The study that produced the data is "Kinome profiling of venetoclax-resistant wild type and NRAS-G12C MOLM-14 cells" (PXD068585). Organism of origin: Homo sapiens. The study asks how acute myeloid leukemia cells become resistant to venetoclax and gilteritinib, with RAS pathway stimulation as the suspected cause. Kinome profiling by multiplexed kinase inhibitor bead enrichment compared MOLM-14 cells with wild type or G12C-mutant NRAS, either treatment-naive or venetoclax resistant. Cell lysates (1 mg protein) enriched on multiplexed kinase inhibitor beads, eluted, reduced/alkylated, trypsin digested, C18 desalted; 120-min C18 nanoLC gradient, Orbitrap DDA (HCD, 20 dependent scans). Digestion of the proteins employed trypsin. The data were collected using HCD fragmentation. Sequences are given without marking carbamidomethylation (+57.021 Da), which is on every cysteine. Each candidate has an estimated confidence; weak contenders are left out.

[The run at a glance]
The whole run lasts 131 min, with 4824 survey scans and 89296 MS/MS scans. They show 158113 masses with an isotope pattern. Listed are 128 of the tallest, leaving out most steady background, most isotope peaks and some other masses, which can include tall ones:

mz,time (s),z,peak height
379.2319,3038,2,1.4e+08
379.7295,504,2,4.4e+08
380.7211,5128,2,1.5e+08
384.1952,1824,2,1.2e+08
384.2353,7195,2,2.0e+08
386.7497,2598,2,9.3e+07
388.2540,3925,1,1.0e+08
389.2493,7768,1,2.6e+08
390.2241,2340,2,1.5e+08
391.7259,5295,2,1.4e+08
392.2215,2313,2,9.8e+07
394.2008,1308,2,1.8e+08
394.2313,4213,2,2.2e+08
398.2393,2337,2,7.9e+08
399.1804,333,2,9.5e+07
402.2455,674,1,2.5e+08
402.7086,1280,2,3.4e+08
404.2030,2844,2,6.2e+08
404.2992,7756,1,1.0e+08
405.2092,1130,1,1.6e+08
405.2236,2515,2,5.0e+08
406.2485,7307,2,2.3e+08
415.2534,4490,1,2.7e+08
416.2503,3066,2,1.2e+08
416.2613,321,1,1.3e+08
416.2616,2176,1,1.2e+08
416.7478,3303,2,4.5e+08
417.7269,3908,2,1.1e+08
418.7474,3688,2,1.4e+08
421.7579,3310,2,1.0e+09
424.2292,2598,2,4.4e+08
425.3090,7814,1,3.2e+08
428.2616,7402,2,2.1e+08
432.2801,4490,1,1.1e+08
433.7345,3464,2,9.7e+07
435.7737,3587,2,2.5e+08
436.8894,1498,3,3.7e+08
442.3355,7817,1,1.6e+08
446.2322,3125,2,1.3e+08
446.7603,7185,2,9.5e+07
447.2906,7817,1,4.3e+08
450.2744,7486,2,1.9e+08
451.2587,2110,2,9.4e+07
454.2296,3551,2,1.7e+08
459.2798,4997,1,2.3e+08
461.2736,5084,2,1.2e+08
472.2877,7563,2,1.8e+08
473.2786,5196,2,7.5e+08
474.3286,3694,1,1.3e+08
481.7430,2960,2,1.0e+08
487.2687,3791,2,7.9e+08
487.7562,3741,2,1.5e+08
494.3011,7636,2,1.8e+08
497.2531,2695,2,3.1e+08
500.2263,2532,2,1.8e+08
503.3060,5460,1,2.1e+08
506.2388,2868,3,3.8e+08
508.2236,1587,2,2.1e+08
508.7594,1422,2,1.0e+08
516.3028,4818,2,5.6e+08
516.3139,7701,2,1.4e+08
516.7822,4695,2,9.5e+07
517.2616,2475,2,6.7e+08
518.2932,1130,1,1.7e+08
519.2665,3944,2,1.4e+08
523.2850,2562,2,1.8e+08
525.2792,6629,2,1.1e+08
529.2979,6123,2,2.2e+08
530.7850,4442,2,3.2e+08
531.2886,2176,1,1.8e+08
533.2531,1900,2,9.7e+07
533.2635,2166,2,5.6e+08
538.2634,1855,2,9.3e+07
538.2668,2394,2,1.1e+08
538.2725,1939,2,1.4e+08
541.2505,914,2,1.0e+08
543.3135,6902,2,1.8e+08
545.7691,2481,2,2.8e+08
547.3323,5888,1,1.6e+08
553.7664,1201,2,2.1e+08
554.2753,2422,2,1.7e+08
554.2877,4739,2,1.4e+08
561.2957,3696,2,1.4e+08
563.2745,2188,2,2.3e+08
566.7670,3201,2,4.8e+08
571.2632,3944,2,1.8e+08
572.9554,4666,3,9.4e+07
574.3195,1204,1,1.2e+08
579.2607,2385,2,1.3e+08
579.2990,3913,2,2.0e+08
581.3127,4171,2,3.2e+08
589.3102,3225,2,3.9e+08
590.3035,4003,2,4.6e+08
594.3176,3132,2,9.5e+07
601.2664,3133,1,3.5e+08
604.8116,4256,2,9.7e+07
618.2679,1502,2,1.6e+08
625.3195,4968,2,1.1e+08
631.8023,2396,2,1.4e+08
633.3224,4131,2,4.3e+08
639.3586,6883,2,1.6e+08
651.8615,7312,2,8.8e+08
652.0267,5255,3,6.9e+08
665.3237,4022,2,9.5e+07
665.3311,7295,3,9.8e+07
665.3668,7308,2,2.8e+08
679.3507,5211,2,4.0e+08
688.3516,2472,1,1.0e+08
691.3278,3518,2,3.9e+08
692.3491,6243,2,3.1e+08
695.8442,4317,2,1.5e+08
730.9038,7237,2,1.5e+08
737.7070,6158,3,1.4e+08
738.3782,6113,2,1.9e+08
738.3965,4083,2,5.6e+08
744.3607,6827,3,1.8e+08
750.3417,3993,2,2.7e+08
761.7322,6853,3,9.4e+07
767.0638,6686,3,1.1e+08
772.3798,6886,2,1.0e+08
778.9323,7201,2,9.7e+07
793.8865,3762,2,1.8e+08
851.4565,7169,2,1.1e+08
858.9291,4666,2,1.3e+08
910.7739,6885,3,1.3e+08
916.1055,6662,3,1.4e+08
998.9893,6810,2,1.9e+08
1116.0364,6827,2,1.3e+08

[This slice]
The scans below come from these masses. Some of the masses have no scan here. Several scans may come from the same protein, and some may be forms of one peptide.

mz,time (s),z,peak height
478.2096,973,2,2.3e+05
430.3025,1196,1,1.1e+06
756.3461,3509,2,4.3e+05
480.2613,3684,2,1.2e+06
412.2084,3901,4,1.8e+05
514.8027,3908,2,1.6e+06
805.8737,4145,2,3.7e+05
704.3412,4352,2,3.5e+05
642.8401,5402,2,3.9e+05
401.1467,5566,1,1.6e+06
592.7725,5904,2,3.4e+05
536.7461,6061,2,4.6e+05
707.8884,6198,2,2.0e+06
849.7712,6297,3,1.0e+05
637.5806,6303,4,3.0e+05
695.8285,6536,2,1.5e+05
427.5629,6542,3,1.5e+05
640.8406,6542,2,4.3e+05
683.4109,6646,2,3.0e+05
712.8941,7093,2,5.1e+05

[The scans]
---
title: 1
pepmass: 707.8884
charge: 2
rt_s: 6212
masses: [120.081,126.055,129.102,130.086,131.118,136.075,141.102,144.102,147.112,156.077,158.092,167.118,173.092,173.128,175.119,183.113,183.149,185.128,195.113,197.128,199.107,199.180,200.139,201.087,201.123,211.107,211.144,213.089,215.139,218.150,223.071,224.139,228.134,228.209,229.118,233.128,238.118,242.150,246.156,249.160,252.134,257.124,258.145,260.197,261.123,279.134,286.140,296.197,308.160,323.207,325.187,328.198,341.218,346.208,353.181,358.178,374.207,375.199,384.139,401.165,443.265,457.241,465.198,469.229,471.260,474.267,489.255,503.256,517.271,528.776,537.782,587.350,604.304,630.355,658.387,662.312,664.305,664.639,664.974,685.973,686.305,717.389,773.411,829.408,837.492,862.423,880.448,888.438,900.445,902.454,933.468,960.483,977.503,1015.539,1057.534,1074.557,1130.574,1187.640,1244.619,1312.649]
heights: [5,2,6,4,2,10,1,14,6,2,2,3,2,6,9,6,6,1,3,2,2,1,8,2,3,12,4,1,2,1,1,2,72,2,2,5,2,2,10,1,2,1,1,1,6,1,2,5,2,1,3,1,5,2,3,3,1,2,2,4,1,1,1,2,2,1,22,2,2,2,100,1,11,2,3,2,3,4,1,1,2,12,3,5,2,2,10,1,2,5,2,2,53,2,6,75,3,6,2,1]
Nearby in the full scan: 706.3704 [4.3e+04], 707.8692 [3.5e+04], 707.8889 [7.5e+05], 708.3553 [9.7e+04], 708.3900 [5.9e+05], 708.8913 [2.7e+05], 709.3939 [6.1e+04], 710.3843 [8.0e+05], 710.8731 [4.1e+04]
Candidate peptides:
1. LNLPPYLTQEAR	99%
Protein: Ribosomal protein S6 kinase beta-1 (RPS6KB1, P23443)
Ions assigned: 136.075: Y immonium; 158.092: y1-NH3; 167.118: PP-CO internal; 173.092: EA-CO internal; 175.119: y1; 183.149: LP-CO internal; 195.113: PP internal; 197.128: LT-H2O internal; 200.139: a2; 201.087: EA internal; 211.107: b2-NH3; 211.144: LP internal; 215.139: LT internal; 228.134: b2; 233.128: PY-CO internal; 246.156: y2; 261.123: PY internal; 323.207: b3-H2O; 325.187: NLP internal; 341.218: b3; 358.178: PPY internal; 374.207: PYL internal; 375.199: y3; 471.260: LPPY internal; 489.255: y8(2+); 503.256: y4; 528.776: y9-H2O(2+); 537.782: y9(2+); 604.304: y5; 717.389: y6; 880.448: y7; 960.483: y8-NH3; 977.503: y8; 1057.534: y9-NH3; 1074.557: y9; 1187.640: y10

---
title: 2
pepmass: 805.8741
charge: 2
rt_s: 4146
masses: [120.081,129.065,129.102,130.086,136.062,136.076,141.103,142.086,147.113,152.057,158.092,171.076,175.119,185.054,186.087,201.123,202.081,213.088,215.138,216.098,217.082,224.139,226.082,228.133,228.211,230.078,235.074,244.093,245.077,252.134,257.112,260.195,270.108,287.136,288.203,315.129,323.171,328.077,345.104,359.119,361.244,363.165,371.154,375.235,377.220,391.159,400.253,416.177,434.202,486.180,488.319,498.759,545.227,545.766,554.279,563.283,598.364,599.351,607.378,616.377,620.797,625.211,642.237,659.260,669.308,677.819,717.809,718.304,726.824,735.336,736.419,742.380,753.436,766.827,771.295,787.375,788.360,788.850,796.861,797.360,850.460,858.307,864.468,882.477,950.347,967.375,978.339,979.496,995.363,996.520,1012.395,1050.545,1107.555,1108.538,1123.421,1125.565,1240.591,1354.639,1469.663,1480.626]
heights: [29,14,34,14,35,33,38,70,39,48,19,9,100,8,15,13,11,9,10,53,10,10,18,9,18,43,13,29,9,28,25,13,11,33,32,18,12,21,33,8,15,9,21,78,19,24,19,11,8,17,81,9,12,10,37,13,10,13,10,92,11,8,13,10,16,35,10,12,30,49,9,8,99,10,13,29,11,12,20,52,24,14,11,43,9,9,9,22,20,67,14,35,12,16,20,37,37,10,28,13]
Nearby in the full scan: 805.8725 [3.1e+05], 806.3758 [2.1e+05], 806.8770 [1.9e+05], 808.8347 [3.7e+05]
Candidate peptides:
1. (+42.01)-VDNDENEHQLSLR	90%
Protein: Nucleophosmin (NPM1, P06748)
Ions assigned: 142.086: b1; 158.092: y1-NH3; 175.119: y1; 201.123: LS internal; 202.081: DN-CO internal; 216.098: EN-CO internal; 217.082: DE-CO internal; 226.082: EN-H2O internal; 230.078: DN internal; 244.093: EN internal; 245.077: DE internal; 257.112: b2; 288.203: y2; 345.104: DND internal; 359.119: NDE internal; 371.154: b3; 375.235: y3; 377.220: y6(2+); 486.180: b4; 488.319: y4; 498.759: y8(2+); 554.279: y9-H2O(2+); 563.283: y9(2+); 598.364: y5-H2O; 599.351: y5-NH3; 616.377: y5; 620.797: y10(2+); 669.308: y11-NH3(2+); 677.819: y11(2+); 726.824: y12-NH3(2+); 735.336: y12(2+); 736.419: y6-NH3; 753.436: y6; 796.861: parent-H2O(2+); 797.360: parent-NH3(2+); 858.307: b7; 864.468: y7-H2O; 882.477: y7; 967.375: a8; 978.339: b8-NH3; 979.496: y8-NH3; 995.363: b8; 996.520: y8; 1107.555: y9-H2O; 1108.538: y9-NH3; 1123.421: b9; 1125.565: y9; 1240.591: y10; 1354.639: y11; 1469.663: y12

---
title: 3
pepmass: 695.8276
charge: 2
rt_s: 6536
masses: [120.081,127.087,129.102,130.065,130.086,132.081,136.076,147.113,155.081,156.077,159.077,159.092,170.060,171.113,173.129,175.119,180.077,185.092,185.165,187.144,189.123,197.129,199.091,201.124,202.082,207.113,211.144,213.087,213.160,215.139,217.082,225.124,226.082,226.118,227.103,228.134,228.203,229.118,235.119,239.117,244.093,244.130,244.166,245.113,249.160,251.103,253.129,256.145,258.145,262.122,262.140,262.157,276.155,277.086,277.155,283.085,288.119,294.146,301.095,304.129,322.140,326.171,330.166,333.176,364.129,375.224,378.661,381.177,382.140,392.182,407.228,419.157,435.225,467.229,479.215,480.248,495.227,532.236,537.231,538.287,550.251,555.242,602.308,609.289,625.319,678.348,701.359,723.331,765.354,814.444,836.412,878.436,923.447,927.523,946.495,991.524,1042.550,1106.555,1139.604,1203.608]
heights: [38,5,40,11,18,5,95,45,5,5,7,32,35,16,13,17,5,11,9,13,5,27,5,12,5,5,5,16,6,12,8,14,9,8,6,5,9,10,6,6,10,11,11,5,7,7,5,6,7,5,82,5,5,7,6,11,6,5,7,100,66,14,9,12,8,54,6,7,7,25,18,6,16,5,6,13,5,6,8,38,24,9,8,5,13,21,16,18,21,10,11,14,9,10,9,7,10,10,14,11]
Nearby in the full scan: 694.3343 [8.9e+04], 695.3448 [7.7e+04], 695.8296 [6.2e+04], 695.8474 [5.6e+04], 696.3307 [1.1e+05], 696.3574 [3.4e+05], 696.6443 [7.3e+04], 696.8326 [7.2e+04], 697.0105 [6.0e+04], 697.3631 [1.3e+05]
Candidate peptides:
1. (-17.03)-QLENSLNEFGEK	99%
Protein: Threonine--tRNA ligase 1, cytoplasmic (TARS1, P26639)
Ions assigned: 120.081: F immonium; 129.102: y1-H2O; 130.086: y1-NH3; 147.113: y1; 197.129: a2; 207.113: b2-H2O; 225.124: b2; 258.145: y2-H2O; 276.155: y2; 326.171: a3; 333.176: y3; 480.248: y4; 537.231: b5-H2O; 555.242: b5; 609.289: y5; 723.331: y6; 836.412: y7; 923.447: y8
Looks chimeric with: WPDLLTEM(+15.99)VNR, charge 2, m/z 695.34; its peaks: 175.119: y1; 765.354: y6; 878.436: y7; 991.524: y8; 1106.555: y9; 1203.608: y10

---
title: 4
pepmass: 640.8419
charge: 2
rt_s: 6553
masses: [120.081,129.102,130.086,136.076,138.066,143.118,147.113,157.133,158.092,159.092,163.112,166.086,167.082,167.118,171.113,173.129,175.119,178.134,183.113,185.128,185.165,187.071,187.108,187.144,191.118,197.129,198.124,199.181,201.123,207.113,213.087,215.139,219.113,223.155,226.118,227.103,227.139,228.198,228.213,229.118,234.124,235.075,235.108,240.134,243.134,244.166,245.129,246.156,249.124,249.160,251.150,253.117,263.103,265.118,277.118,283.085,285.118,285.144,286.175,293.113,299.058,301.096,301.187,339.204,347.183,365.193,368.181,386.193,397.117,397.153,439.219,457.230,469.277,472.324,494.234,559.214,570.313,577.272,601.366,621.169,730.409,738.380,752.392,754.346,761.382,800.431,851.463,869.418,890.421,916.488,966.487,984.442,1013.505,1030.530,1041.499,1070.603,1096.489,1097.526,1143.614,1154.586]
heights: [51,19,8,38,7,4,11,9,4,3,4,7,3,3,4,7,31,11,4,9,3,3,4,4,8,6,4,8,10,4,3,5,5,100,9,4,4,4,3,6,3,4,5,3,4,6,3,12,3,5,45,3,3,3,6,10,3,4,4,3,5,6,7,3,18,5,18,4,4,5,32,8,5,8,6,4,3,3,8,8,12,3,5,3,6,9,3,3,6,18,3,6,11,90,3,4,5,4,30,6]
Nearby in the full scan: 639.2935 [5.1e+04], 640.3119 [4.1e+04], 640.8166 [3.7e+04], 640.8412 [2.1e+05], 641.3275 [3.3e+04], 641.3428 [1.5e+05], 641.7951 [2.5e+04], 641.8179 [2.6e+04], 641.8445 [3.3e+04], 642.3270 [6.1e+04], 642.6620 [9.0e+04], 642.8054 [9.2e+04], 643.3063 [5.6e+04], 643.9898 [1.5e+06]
Candidate peptides:
1. HINWEELLAR	99%
Protein: Ribosomal protein S6 kinase beta-1 (RPS6KB1, P23443)
Ions assigned: 157.133: LA-CO internal; 158.092: y1-NH3; 159.092: W immonium; 175.119: y1; 185.128: LA internal; 215.139: EL-CO internal; 223.155: a2; 243.134: EL internal; 246.156: y2; 251.150: b2; 301.187: y5(2+); 347.183: b3-H2O; 365.193: b3; 472.324: y4; 559.214: NWEE internal; 601.366: y5; 730.409: y6; 916.488: y7; 1013.505: y8-NH3; 1030.530: y8; 1143.614: y9

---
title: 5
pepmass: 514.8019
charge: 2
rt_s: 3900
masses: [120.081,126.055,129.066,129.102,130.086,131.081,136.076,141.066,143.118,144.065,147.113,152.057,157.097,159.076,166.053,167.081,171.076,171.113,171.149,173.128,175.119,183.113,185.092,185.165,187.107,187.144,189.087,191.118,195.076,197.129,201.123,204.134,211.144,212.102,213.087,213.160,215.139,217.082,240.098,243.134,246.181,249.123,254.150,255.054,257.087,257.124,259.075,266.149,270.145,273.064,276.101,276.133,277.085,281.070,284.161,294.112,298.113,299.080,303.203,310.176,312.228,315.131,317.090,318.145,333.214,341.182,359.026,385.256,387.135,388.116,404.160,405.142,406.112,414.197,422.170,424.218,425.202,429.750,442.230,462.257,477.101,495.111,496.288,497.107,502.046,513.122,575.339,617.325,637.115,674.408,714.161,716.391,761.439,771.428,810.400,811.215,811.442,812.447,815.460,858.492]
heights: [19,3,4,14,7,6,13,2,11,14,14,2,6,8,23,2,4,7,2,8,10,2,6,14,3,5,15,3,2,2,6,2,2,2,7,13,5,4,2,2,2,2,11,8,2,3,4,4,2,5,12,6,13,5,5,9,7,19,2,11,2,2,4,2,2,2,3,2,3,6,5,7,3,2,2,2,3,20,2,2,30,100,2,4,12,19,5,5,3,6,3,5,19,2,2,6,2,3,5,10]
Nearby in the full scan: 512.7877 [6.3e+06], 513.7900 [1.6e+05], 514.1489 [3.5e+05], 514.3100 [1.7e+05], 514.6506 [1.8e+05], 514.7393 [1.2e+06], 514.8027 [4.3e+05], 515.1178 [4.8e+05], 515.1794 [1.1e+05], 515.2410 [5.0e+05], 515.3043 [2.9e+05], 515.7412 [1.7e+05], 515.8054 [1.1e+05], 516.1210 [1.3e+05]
Candidate peptides:
1. VAPSVLESVK	90%
Protein: Ribosomal protein S6 kinase beta-1 (RPS6KB1, P23443)
Ions assigned: 129.102: y1-H2O; 130.086: y1-NH3; 143.118: a2; 147.113: y1; 171.113: b2; 246.181: y2; 333.214: y3; 429.750: y8(2+); 462.257: y4; 575.339: y5; 674.408: y6; 761.439: y7; 858.492: y8

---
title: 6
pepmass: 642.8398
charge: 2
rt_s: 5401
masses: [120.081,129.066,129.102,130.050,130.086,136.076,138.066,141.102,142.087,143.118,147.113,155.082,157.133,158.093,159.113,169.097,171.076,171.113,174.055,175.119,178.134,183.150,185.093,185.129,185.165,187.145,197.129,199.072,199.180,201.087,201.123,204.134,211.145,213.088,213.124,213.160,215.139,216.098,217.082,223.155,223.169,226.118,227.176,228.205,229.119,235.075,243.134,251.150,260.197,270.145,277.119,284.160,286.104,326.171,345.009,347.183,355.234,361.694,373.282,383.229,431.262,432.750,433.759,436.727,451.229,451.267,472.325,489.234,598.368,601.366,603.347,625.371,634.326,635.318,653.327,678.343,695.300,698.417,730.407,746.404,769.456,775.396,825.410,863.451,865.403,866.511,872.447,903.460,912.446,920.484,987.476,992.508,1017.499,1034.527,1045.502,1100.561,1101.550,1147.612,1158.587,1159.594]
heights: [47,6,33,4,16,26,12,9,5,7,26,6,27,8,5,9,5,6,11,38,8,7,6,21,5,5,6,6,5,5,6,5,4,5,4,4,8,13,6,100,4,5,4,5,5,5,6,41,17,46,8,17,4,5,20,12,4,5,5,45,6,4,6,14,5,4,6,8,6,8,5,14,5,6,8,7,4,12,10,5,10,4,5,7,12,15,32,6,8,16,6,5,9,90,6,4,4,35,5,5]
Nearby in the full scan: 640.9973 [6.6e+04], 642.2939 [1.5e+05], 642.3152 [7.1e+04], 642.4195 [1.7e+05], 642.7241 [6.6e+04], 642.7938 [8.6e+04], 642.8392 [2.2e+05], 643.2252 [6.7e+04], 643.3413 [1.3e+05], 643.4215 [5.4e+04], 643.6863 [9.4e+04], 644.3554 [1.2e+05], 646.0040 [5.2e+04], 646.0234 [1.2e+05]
Against scan 4, the neutral mass is about 4.00 Da heavier. Recurring here: scan 4's b2, y1, y4, y5 and y6. Shifted by that mass: that scan's y7 to 920.484, y8 to 1034.527, y9 to 1147.612.
Candidate peptides:
1. HINW(+3.99)EELLAR	90%
Protein: Ribosomal protein S6 kinase beta-1 (RPS6KB1, P23443)
Ions assigned: 158.093: y1-NH3; 175.119: y1; 223.155: a2; 251.150: b2; 347.183: b3-H2O; 472.325: y4; 601.366: y5; 634.326: parent-NH3(2+); 730.407: y6; 903.460: y7-NH3; 920.484: y7; 1017.499: y8-NH3; 1034.527: y8; 1147.612: y9

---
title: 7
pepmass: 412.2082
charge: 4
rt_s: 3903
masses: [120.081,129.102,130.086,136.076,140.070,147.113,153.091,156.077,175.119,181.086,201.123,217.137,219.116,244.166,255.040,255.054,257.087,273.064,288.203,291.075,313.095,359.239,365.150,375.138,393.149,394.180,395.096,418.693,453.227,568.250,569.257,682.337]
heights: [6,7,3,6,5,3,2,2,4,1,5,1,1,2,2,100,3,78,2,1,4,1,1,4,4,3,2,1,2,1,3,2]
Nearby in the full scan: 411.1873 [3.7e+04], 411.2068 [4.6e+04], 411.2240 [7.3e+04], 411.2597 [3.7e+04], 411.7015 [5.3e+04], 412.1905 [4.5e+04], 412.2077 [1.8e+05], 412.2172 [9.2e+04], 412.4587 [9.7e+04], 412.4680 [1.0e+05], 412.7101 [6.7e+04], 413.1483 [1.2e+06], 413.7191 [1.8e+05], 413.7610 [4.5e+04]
Candidate peptides: none found

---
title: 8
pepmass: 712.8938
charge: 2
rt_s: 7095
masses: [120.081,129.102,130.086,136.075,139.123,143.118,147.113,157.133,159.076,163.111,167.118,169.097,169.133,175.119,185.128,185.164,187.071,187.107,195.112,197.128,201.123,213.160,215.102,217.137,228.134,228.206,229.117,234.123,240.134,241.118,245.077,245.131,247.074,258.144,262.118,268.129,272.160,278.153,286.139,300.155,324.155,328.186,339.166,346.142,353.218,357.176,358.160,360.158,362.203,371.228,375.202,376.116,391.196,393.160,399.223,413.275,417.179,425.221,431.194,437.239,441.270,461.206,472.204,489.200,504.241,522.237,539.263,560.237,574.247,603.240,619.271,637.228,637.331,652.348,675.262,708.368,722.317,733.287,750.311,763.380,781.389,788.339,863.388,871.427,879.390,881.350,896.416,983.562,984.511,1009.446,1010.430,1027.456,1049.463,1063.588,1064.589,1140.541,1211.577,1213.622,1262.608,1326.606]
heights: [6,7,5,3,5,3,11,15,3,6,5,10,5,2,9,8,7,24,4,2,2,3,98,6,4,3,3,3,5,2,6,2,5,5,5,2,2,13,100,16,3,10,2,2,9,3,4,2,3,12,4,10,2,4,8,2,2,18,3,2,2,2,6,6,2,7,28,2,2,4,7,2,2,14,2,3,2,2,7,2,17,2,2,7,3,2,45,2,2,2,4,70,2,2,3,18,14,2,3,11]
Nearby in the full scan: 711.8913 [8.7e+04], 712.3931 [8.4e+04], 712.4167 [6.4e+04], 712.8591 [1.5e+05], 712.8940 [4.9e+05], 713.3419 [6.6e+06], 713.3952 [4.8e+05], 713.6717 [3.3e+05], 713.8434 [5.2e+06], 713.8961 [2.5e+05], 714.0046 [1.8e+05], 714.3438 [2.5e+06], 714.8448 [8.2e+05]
Candidate peptides:
1. IVDLIYAFQTGGK	80%
Protein: Ribosomal protein S6 kinase beta-1 (RPS6KB1, P23443), if the peptide is right
Ions assigned: 120.081: F immonium; 129.102: y1-H2O; 130.086: y1-NH3; 136.075: Y immonium; 147.113: y1; 185.164: a2; 187.107: y2-NH3; 213.160: b2; 328.186: b3; 362.203: y4; 413.275: a4; 441.270: b4; 637.331: y6; 708.368: y7; 871.427: y8; 984.511: y9; 1063.588: b9; 1064.589: b9 13C

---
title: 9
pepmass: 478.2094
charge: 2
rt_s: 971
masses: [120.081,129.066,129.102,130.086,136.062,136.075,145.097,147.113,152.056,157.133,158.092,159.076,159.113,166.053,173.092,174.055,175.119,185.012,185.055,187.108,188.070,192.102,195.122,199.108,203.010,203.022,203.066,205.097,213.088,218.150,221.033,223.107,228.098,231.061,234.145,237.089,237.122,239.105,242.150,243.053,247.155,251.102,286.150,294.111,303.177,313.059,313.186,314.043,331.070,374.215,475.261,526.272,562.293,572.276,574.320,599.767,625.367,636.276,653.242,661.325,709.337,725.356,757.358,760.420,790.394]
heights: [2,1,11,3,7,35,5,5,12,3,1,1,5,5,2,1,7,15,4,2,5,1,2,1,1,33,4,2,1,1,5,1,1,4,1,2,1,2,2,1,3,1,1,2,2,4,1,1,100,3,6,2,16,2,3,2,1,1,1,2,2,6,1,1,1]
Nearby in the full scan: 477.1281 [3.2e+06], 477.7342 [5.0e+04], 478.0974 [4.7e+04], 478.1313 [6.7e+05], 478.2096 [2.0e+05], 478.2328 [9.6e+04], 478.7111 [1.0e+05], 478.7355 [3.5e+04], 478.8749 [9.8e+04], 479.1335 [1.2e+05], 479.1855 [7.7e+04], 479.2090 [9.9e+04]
Candidate peptides:
1. DDYSTAQR	99%
Protein: PCI domain-containing protein 2 (PCID2, Q5JVF3)
Ions assigned: 136.075: Y immonium; 158.092: y1-NH3; 175.119: y1; 203.066: a2; 231.061: b2; 286.150: y2-NH3; 303.177: y2; 374.215: y3; 475.261: y4; 562.293: y5; 653.242: b6; 725.356: y6

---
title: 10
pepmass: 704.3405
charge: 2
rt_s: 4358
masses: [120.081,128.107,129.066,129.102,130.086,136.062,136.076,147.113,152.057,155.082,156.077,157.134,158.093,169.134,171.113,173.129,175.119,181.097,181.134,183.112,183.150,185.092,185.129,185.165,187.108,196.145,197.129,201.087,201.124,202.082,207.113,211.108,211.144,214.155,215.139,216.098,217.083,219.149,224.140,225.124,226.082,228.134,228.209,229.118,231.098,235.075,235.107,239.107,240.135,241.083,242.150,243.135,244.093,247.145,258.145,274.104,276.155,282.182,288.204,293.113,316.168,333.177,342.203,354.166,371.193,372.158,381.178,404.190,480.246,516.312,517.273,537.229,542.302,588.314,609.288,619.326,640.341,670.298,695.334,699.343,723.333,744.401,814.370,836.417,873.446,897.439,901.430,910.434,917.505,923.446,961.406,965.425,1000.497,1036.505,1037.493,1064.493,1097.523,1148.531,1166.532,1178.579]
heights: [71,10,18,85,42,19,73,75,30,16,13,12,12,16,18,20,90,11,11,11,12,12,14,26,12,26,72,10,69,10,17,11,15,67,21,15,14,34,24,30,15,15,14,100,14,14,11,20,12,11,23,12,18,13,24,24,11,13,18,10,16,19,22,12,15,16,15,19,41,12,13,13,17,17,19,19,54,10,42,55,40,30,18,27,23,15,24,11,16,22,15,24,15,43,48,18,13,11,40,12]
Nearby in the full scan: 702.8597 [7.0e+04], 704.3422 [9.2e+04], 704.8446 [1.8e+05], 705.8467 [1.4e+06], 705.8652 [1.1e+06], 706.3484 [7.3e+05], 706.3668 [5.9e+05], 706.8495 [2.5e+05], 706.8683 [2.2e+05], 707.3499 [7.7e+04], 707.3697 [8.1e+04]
Compared with scan 3, the neutral mass is about 17.03 Da heavier. Shared peaks include that scan's y1, y2, y3, y4, y5, y6, y7 and y8. Moved by the same mass: scan 3's b2 to 242.150.
Candidate peptides:
1. QLENSLNEFGEK	99%
Protein: Threonine--tRNA ligase 1, cytoplasmic (TARS1, P26639)
Ions assigned: 120.081: F immonium; 129.102: y1-H2O; 130.086: y1-NH3; 147.113: y1; 214.155: a2; 224.140: b2-H2O; 225.124: b2-NH3; 242.150: b2; 258.145: y2-H2O; 276.155: y2; 333.177: y3; 354.166: b3-NH3; 371.193: b3; 480.246: y4; 609.288: y5; 695.334: parent-H2O(2+); 723.333: y6; 836.417: y7; 910.434: b8-H2O; 923.446: y8; 1037.493: y9; 1148.531: y10-H2O; 1166.532: y10

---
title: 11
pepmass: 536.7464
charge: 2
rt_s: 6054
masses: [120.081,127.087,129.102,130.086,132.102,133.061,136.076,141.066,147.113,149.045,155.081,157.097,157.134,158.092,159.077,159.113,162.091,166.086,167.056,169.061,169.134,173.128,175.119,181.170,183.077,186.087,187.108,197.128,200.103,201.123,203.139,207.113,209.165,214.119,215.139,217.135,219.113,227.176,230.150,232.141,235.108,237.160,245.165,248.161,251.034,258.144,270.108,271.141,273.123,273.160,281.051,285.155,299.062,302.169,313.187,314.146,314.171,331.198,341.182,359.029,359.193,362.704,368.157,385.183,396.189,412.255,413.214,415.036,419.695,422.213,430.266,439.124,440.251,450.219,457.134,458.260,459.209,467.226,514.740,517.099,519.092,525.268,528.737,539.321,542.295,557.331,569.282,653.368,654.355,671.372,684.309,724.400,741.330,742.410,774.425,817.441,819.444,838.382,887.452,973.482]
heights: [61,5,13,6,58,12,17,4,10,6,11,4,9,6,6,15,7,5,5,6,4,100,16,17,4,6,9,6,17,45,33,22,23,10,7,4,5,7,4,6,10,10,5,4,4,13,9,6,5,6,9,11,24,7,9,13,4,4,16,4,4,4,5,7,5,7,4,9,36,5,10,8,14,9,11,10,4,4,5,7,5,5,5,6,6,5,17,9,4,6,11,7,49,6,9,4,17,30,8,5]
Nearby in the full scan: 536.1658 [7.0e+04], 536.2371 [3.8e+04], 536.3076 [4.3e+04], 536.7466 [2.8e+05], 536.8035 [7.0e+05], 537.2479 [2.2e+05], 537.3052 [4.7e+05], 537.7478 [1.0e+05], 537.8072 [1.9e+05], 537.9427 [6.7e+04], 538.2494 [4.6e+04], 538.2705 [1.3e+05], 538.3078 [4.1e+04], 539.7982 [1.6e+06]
Candidate peptides:
1. FSPGDFW(+3.99)GR	90%
Protein: Ribosomal protein S6 kinase beta-1 (RPS6KB1, P23443)
Ions assigned: 120.081: F immonium; 158.092: y1-NH3; 175.119: y1; 207.113: a2; 232.141: y2; 235.108: b2; 270.108: PGD internal; 314.146: b3-H2O; 419.695: y7(2+); 422.213: y3; 569.282: y4; 684.309: y5; 741.330: y6; 838.382: y7

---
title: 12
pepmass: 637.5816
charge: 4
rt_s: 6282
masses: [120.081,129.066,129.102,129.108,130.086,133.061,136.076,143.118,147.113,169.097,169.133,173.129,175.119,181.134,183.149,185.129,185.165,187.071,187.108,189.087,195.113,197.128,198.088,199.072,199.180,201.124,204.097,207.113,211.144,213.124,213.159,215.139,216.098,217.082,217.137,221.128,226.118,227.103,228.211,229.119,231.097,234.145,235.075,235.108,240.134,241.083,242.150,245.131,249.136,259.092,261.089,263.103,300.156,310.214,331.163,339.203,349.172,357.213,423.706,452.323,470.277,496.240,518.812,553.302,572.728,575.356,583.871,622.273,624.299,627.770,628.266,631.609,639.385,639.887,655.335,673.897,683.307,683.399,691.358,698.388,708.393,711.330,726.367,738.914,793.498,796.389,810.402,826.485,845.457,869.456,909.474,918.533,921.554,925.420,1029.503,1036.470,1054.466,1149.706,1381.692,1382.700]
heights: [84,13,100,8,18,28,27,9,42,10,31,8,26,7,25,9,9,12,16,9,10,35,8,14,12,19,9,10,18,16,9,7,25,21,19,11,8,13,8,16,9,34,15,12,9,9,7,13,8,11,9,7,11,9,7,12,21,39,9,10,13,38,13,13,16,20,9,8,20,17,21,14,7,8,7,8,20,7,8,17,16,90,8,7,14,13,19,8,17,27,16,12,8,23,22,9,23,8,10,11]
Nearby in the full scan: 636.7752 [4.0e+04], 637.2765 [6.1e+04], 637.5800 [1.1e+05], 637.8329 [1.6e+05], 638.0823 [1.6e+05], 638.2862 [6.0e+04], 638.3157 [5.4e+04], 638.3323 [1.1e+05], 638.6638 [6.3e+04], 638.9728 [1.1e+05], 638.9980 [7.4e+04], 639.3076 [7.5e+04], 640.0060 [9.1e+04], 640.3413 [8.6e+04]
Candidate peptides:
1. KVEPPFKPLLQSEEDVSQFDSK	99%
Protein: Ribosomal protein S6 kinase beta-1 (RPS6KB1, P23443)
Ions assigned: 120.081: F immonium; 129.102: y1-H2O; 130.086: y1-NH3; 147.113: y1; 211.144: b2-NH3; 234.145: y2; 331.163: y3-H2O; 339.203: b3-H2O; 349.172: y3; 357.213: b3; 452.323: KPLL internal; 470.277: PPFK internal; 496.240: y4; 518.812: b9(2+); 575.356: b10(2+); 624.299: y5; 639.385: b11(2+); 639.887: b11(2+) 13C; 673.897: b12-H2O(2+); 698.388: b6; 711.330: y6; 738.914: b13-NH3(2+); 810.402: y7; 826.485: b7; 869.456: b15(2+); 925.420: y8; 1054.466: y9; 1149.706: b10

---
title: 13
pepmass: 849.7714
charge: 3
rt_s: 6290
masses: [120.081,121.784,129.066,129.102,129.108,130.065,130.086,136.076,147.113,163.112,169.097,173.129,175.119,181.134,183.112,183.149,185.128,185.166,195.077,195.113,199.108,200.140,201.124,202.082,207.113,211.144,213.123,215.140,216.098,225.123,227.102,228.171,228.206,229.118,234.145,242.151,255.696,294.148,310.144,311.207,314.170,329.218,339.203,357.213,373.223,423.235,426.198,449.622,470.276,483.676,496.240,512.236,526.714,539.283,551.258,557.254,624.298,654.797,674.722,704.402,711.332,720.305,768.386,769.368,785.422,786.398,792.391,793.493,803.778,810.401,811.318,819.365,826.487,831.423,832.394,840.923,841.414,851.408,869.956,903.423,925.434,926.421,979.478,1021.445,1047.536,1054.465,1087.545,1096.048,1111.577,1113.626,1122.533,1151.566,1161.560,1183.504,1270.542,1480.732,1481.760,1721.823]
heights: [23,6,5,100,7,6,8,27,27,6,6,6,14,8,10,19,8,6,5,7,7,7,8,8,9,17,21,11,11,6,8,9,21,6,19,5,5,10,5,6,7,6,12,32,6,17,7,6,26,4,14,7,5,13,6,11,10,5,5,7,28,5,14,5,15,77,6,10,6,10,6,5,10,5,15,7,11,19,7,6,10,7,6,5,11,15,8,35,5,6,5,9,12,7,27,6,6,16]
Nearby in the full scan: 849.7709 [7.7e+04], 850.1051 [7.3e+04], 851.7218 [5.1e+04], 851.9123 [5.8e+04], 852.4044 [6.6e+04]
Same neutral mass as scan 12, in a different charge state and at about the same time. The peaks in common include scan 12's y1, y2, y4, y5, y6, y7, y8 and y9.
Candidate peptides:
1. KVEPPFKPLLQSEEDVSQFDSK	99%
Protein: Ribosomal protein S6 kinase beta-1 (RPS6KB1, P23443)
Ions assigned: 120.081: F immonium; 129.102: y1-H2O; 130.086: y1-NH3; 147.113: y1; 211.144: b2-NH3; 228.171: b2; 234.145: y2; 329.218: a3; 339.203: b3-H2O; 357.213: b3; 373.223: PFK internal; 470.276: PPFK internal; 496.240: y4; 624.298: y5; 711.332: y6; 792.391: y7-H2O; 810.401: y7; 826.487: b7; 925.434: y8; 1054.465: y9; 1087.545: y19-NH3(2+); 1096.048: y19(2+); 1151.566: y20-H2O(2+); 1183.504: y10; 1270.542: y11; 1721.823: y15

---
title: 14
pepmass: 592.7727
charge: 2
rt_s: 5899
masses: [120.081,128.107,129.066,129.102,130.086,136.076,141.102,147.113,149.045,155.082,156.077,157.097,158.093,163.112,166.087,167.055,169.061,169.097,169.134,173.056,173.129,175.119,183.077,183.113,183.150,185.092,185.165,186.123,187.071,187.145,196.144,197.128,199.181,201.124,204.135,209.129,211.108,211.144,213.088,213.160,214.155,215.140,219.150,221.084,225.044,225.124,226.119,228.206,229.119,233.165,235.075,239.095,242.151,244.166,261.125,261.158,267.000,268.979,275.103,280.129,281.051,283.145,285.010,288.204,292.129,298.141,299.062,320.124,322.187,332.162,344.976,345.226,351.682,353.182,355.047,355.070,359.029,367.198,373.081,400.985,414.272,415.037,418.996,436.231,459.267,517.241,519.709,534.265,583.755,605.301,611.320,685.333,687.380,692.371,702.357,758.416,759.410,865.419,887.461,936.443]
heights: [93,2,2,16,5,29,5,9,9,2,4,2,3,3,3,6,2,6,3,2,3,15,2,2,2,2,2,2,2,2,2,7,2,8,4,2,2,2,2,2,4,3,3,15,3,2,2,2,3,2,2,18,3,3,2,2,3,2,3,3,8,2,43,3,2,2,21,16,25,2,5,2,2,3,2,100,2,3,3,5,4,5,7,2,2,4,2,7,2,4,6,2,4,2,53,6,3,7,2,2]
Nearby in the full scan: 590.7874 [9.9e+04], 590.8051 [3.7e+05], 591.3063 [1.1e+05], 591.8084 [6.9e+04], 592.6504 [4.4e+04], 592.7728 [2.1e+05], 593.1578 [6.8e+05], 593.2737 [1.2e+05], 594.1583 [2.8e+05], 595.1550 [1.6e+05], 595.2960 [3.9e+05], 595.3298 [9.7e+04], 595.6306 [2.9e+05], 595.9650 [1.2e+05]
Candidate peptides:
1. DGFYPAPDFR	99%
Protein: Ribosomal protein S6 kinase beta-1 (RPS6KB1, P23443)
Ions assigned: 120.081: F immonium; 136.076: Y immonium; 158.093: y1-NH3; 173.056: b2; 175.119: y1; 292.129: a3; 320.124: b3; 322.187: y2; 332.162: YPA internal; 351.682: y6(2+); 517.241: y4-NH3; 534.265: y4; 605.301: y5; 685.333: y6-NH3; 702.357: y6; 865.419: y7

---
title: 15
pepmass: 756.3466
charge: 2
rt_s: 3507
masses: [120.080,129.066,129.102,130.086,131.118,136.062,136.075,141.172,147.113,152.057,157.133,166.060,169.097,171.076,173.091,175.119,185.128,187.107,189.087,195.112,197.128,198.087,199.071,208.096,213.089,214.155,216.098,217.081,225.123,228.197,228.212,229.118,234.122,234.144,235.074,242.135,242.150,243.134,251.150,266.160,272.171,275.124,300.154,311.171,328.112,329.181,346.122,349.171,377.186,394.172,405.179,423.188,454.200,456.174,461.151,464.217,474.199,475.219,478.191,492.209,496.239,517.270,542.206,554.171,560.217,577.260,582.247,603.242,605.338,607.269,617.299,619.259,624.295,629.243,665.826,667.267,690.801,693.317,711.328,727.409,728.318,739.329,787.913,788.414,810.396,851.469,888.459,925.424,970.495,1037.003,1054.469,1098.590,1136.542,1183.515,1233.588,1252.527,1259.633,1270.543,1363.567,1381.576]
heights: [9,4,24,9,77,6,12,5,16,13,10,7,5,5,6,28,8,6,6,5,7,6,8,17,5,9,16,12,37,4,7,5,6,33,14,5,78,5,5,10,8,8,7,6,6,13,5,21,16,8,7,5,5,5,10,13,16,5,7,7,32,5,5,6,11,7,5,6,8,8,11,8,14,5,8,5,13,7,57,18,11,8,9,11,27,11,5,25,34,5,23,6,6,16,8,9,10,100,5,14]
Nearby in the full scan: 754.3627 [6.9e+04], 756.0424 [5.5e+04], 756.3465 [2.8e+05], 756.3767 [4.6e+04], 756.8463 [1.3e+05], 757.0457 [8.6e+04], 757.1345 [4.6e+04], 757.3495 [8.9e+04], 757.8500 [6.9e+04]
Compared with scan 13, the neutral mass is about 1035.61 Da lighter. Shared peaks include that scan's y4, y5, y6, y7, y8, y9, y10 and y11.
Candidate peptides:
1. LQSEEDVSQFDSK	99%
Protein: Ribosomal protein S6 kinase beta-1 (RPS6KB1, P23443)
Ions assigned: 120.080: F immonium; 129.102: y1-H2O; 130.086: y1-NH3; 147.113: y1; 169.097: VS-H2O internal; 187.107: VS internal; 189.087: SE-CO internal; 198.087: QS-H2O internal; 199.071: SE-H2O internal; 214.155: a2; 216.098: QS internal; 217.081: SE internal; 225.123: b2-NH3; 234.144: y2; 242.150: b2; 311.171: b3-H2O; 328.112: SEE-H2O internal; 329.181: b3; 346.122: SEE internal; 349.171: y3; 461.151: SEED internal; 478.191: SQFD internal; 496.239: y4; 607.269: y5-NH3; 624.295: y5; 690.801: y12-H2O(2+); 693.317: y6-H2O; 711.328: y6; 810.396: y7; 925.424: y8; 1054.469: y9; 1183.515: y10; 1252.527: y11-H2O; 1270.543: y11; 1381.576: y12-NH3

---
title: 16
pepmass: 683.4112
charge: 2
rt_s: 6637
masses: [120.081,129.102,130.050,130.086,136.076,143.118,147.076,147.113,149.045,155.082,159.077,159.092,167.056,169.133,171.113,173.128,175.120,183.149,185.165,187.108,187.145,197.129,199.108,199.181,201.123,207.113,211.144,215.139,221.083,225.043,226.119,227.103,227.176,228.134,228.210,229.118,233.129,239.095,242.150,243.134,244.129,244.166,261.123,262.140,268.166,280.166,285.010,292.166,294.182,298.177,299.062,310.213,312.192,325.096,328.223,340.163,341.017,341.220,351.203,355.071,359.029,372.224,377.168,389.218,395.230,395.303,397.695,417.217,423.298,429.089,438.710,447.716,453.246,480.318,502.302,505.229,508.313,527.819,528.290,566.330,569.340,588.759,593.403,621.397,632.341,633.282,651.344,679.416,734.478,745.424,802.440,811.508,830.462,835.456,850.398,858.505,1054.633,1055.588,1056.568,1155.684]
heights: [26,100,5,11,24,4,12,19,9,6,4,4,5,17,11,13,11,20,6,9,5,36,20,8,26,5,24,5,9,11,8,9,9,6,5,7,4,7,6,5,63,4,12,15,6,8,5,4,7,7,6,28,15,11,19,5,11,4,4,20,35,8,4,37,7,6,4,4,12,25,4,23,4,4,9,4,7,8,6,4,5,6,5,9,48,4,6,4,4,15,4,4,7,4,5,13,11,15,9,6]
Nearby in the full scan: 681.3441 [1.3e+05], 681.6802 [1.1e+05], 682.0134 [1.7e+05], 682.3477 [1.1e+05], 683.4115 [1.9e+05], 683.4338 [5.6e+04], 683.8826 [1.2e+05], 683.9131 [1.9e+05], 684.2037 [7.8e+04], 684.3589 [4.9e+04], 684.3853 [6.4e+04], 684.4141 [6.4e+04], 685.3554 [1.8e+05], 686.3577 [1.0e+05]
Candidate peptides:
1. LPTPVLLPYKPQ	99%
Protein: MMS19 nucleotide excision repair protein homolog (MMS19, Q96T76)
Ions assigned: 130.050: y1-NH3; 136.076: Y immonium; 147.076: y1; 183.149: a2; 211.144: b2; 226.119: y2-H2O; 227.103: y2-NH3; 244.129: y2; 280.166: TPV-H2O internal; 294.182: b3-H2O; 298.177: TPV internal; 310.213: PVL internal; 312.192: b3; 372.224: y3; 389.218: PYK internal; 395.230: PTPV internal; 423.298: PVLL internal; 480.318: a5; 502.302: LPYK internal; 508.313: b5; 527.819: y9(2+); 569.340: y10-H2O(2+); 593.403: a6; 621.397: b6; 632.341: y5; 734.478: b7; 745.424: y6; 858.505: y7; 1054.633: y9; 1155.684: y10

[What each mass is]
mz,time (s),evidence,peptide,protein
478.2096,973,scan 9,DDYSTAQR,PCID2
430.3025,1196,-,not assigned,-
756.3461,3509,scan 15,LQSEEDVSQFDSK,RPS6KB1
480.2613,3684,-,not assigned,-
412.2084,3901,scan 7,not assigned,-
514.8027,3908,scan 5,VAPSVLESVK,RPS6KB1
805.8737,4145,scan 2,(+42.01)-VDNDENEHQLSLR,NPM1
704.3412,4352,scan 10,QLENSLNEFGEK,TARS1
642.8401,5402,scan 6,HINW(+3.99)EELLAR,RPS6KB1
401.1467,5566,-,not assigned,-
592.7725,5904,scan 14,DGFYPAPDFR,RPS6KB1
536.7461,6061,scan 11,FSPGDFW(+3.99)GR,RPS6KB1
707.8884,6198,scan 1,LNLPPYLTQEAR,RPS6KB1
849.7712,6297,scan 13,KVEPPFKPLLQSEEDVSQFDSK,RPS6KB1
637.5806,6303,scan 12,KVEPPFKPLLQSEEDVSQFDSK,RPS6KB1
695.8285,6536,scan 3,(-17.03)-QLENSLNEFGEK,TARS1
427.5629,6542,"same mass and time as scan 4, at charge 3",HINWEELLAR,RPS6KB1
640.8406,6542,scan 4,HINWEELLAR,RPS6KB1
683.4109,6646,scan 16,LPTPVLLPYKPQ,MMS19
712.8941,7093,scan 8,IVDLIYAFQTGGK (uncertain),"RPS6KB1, if the peptide is right"

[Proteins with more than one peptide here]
- Scans 1, 4, 5, 6, 11, 12, 13, 14 and 15: 7 peptides of Ribosomal protein S6 kinase beta-1 (RPS6KB1, P23443). These scans cover residues 8-17, 310-321, 354-385, 414-423 and 451-459 of its 525 residues. Scan 8 may belong here too.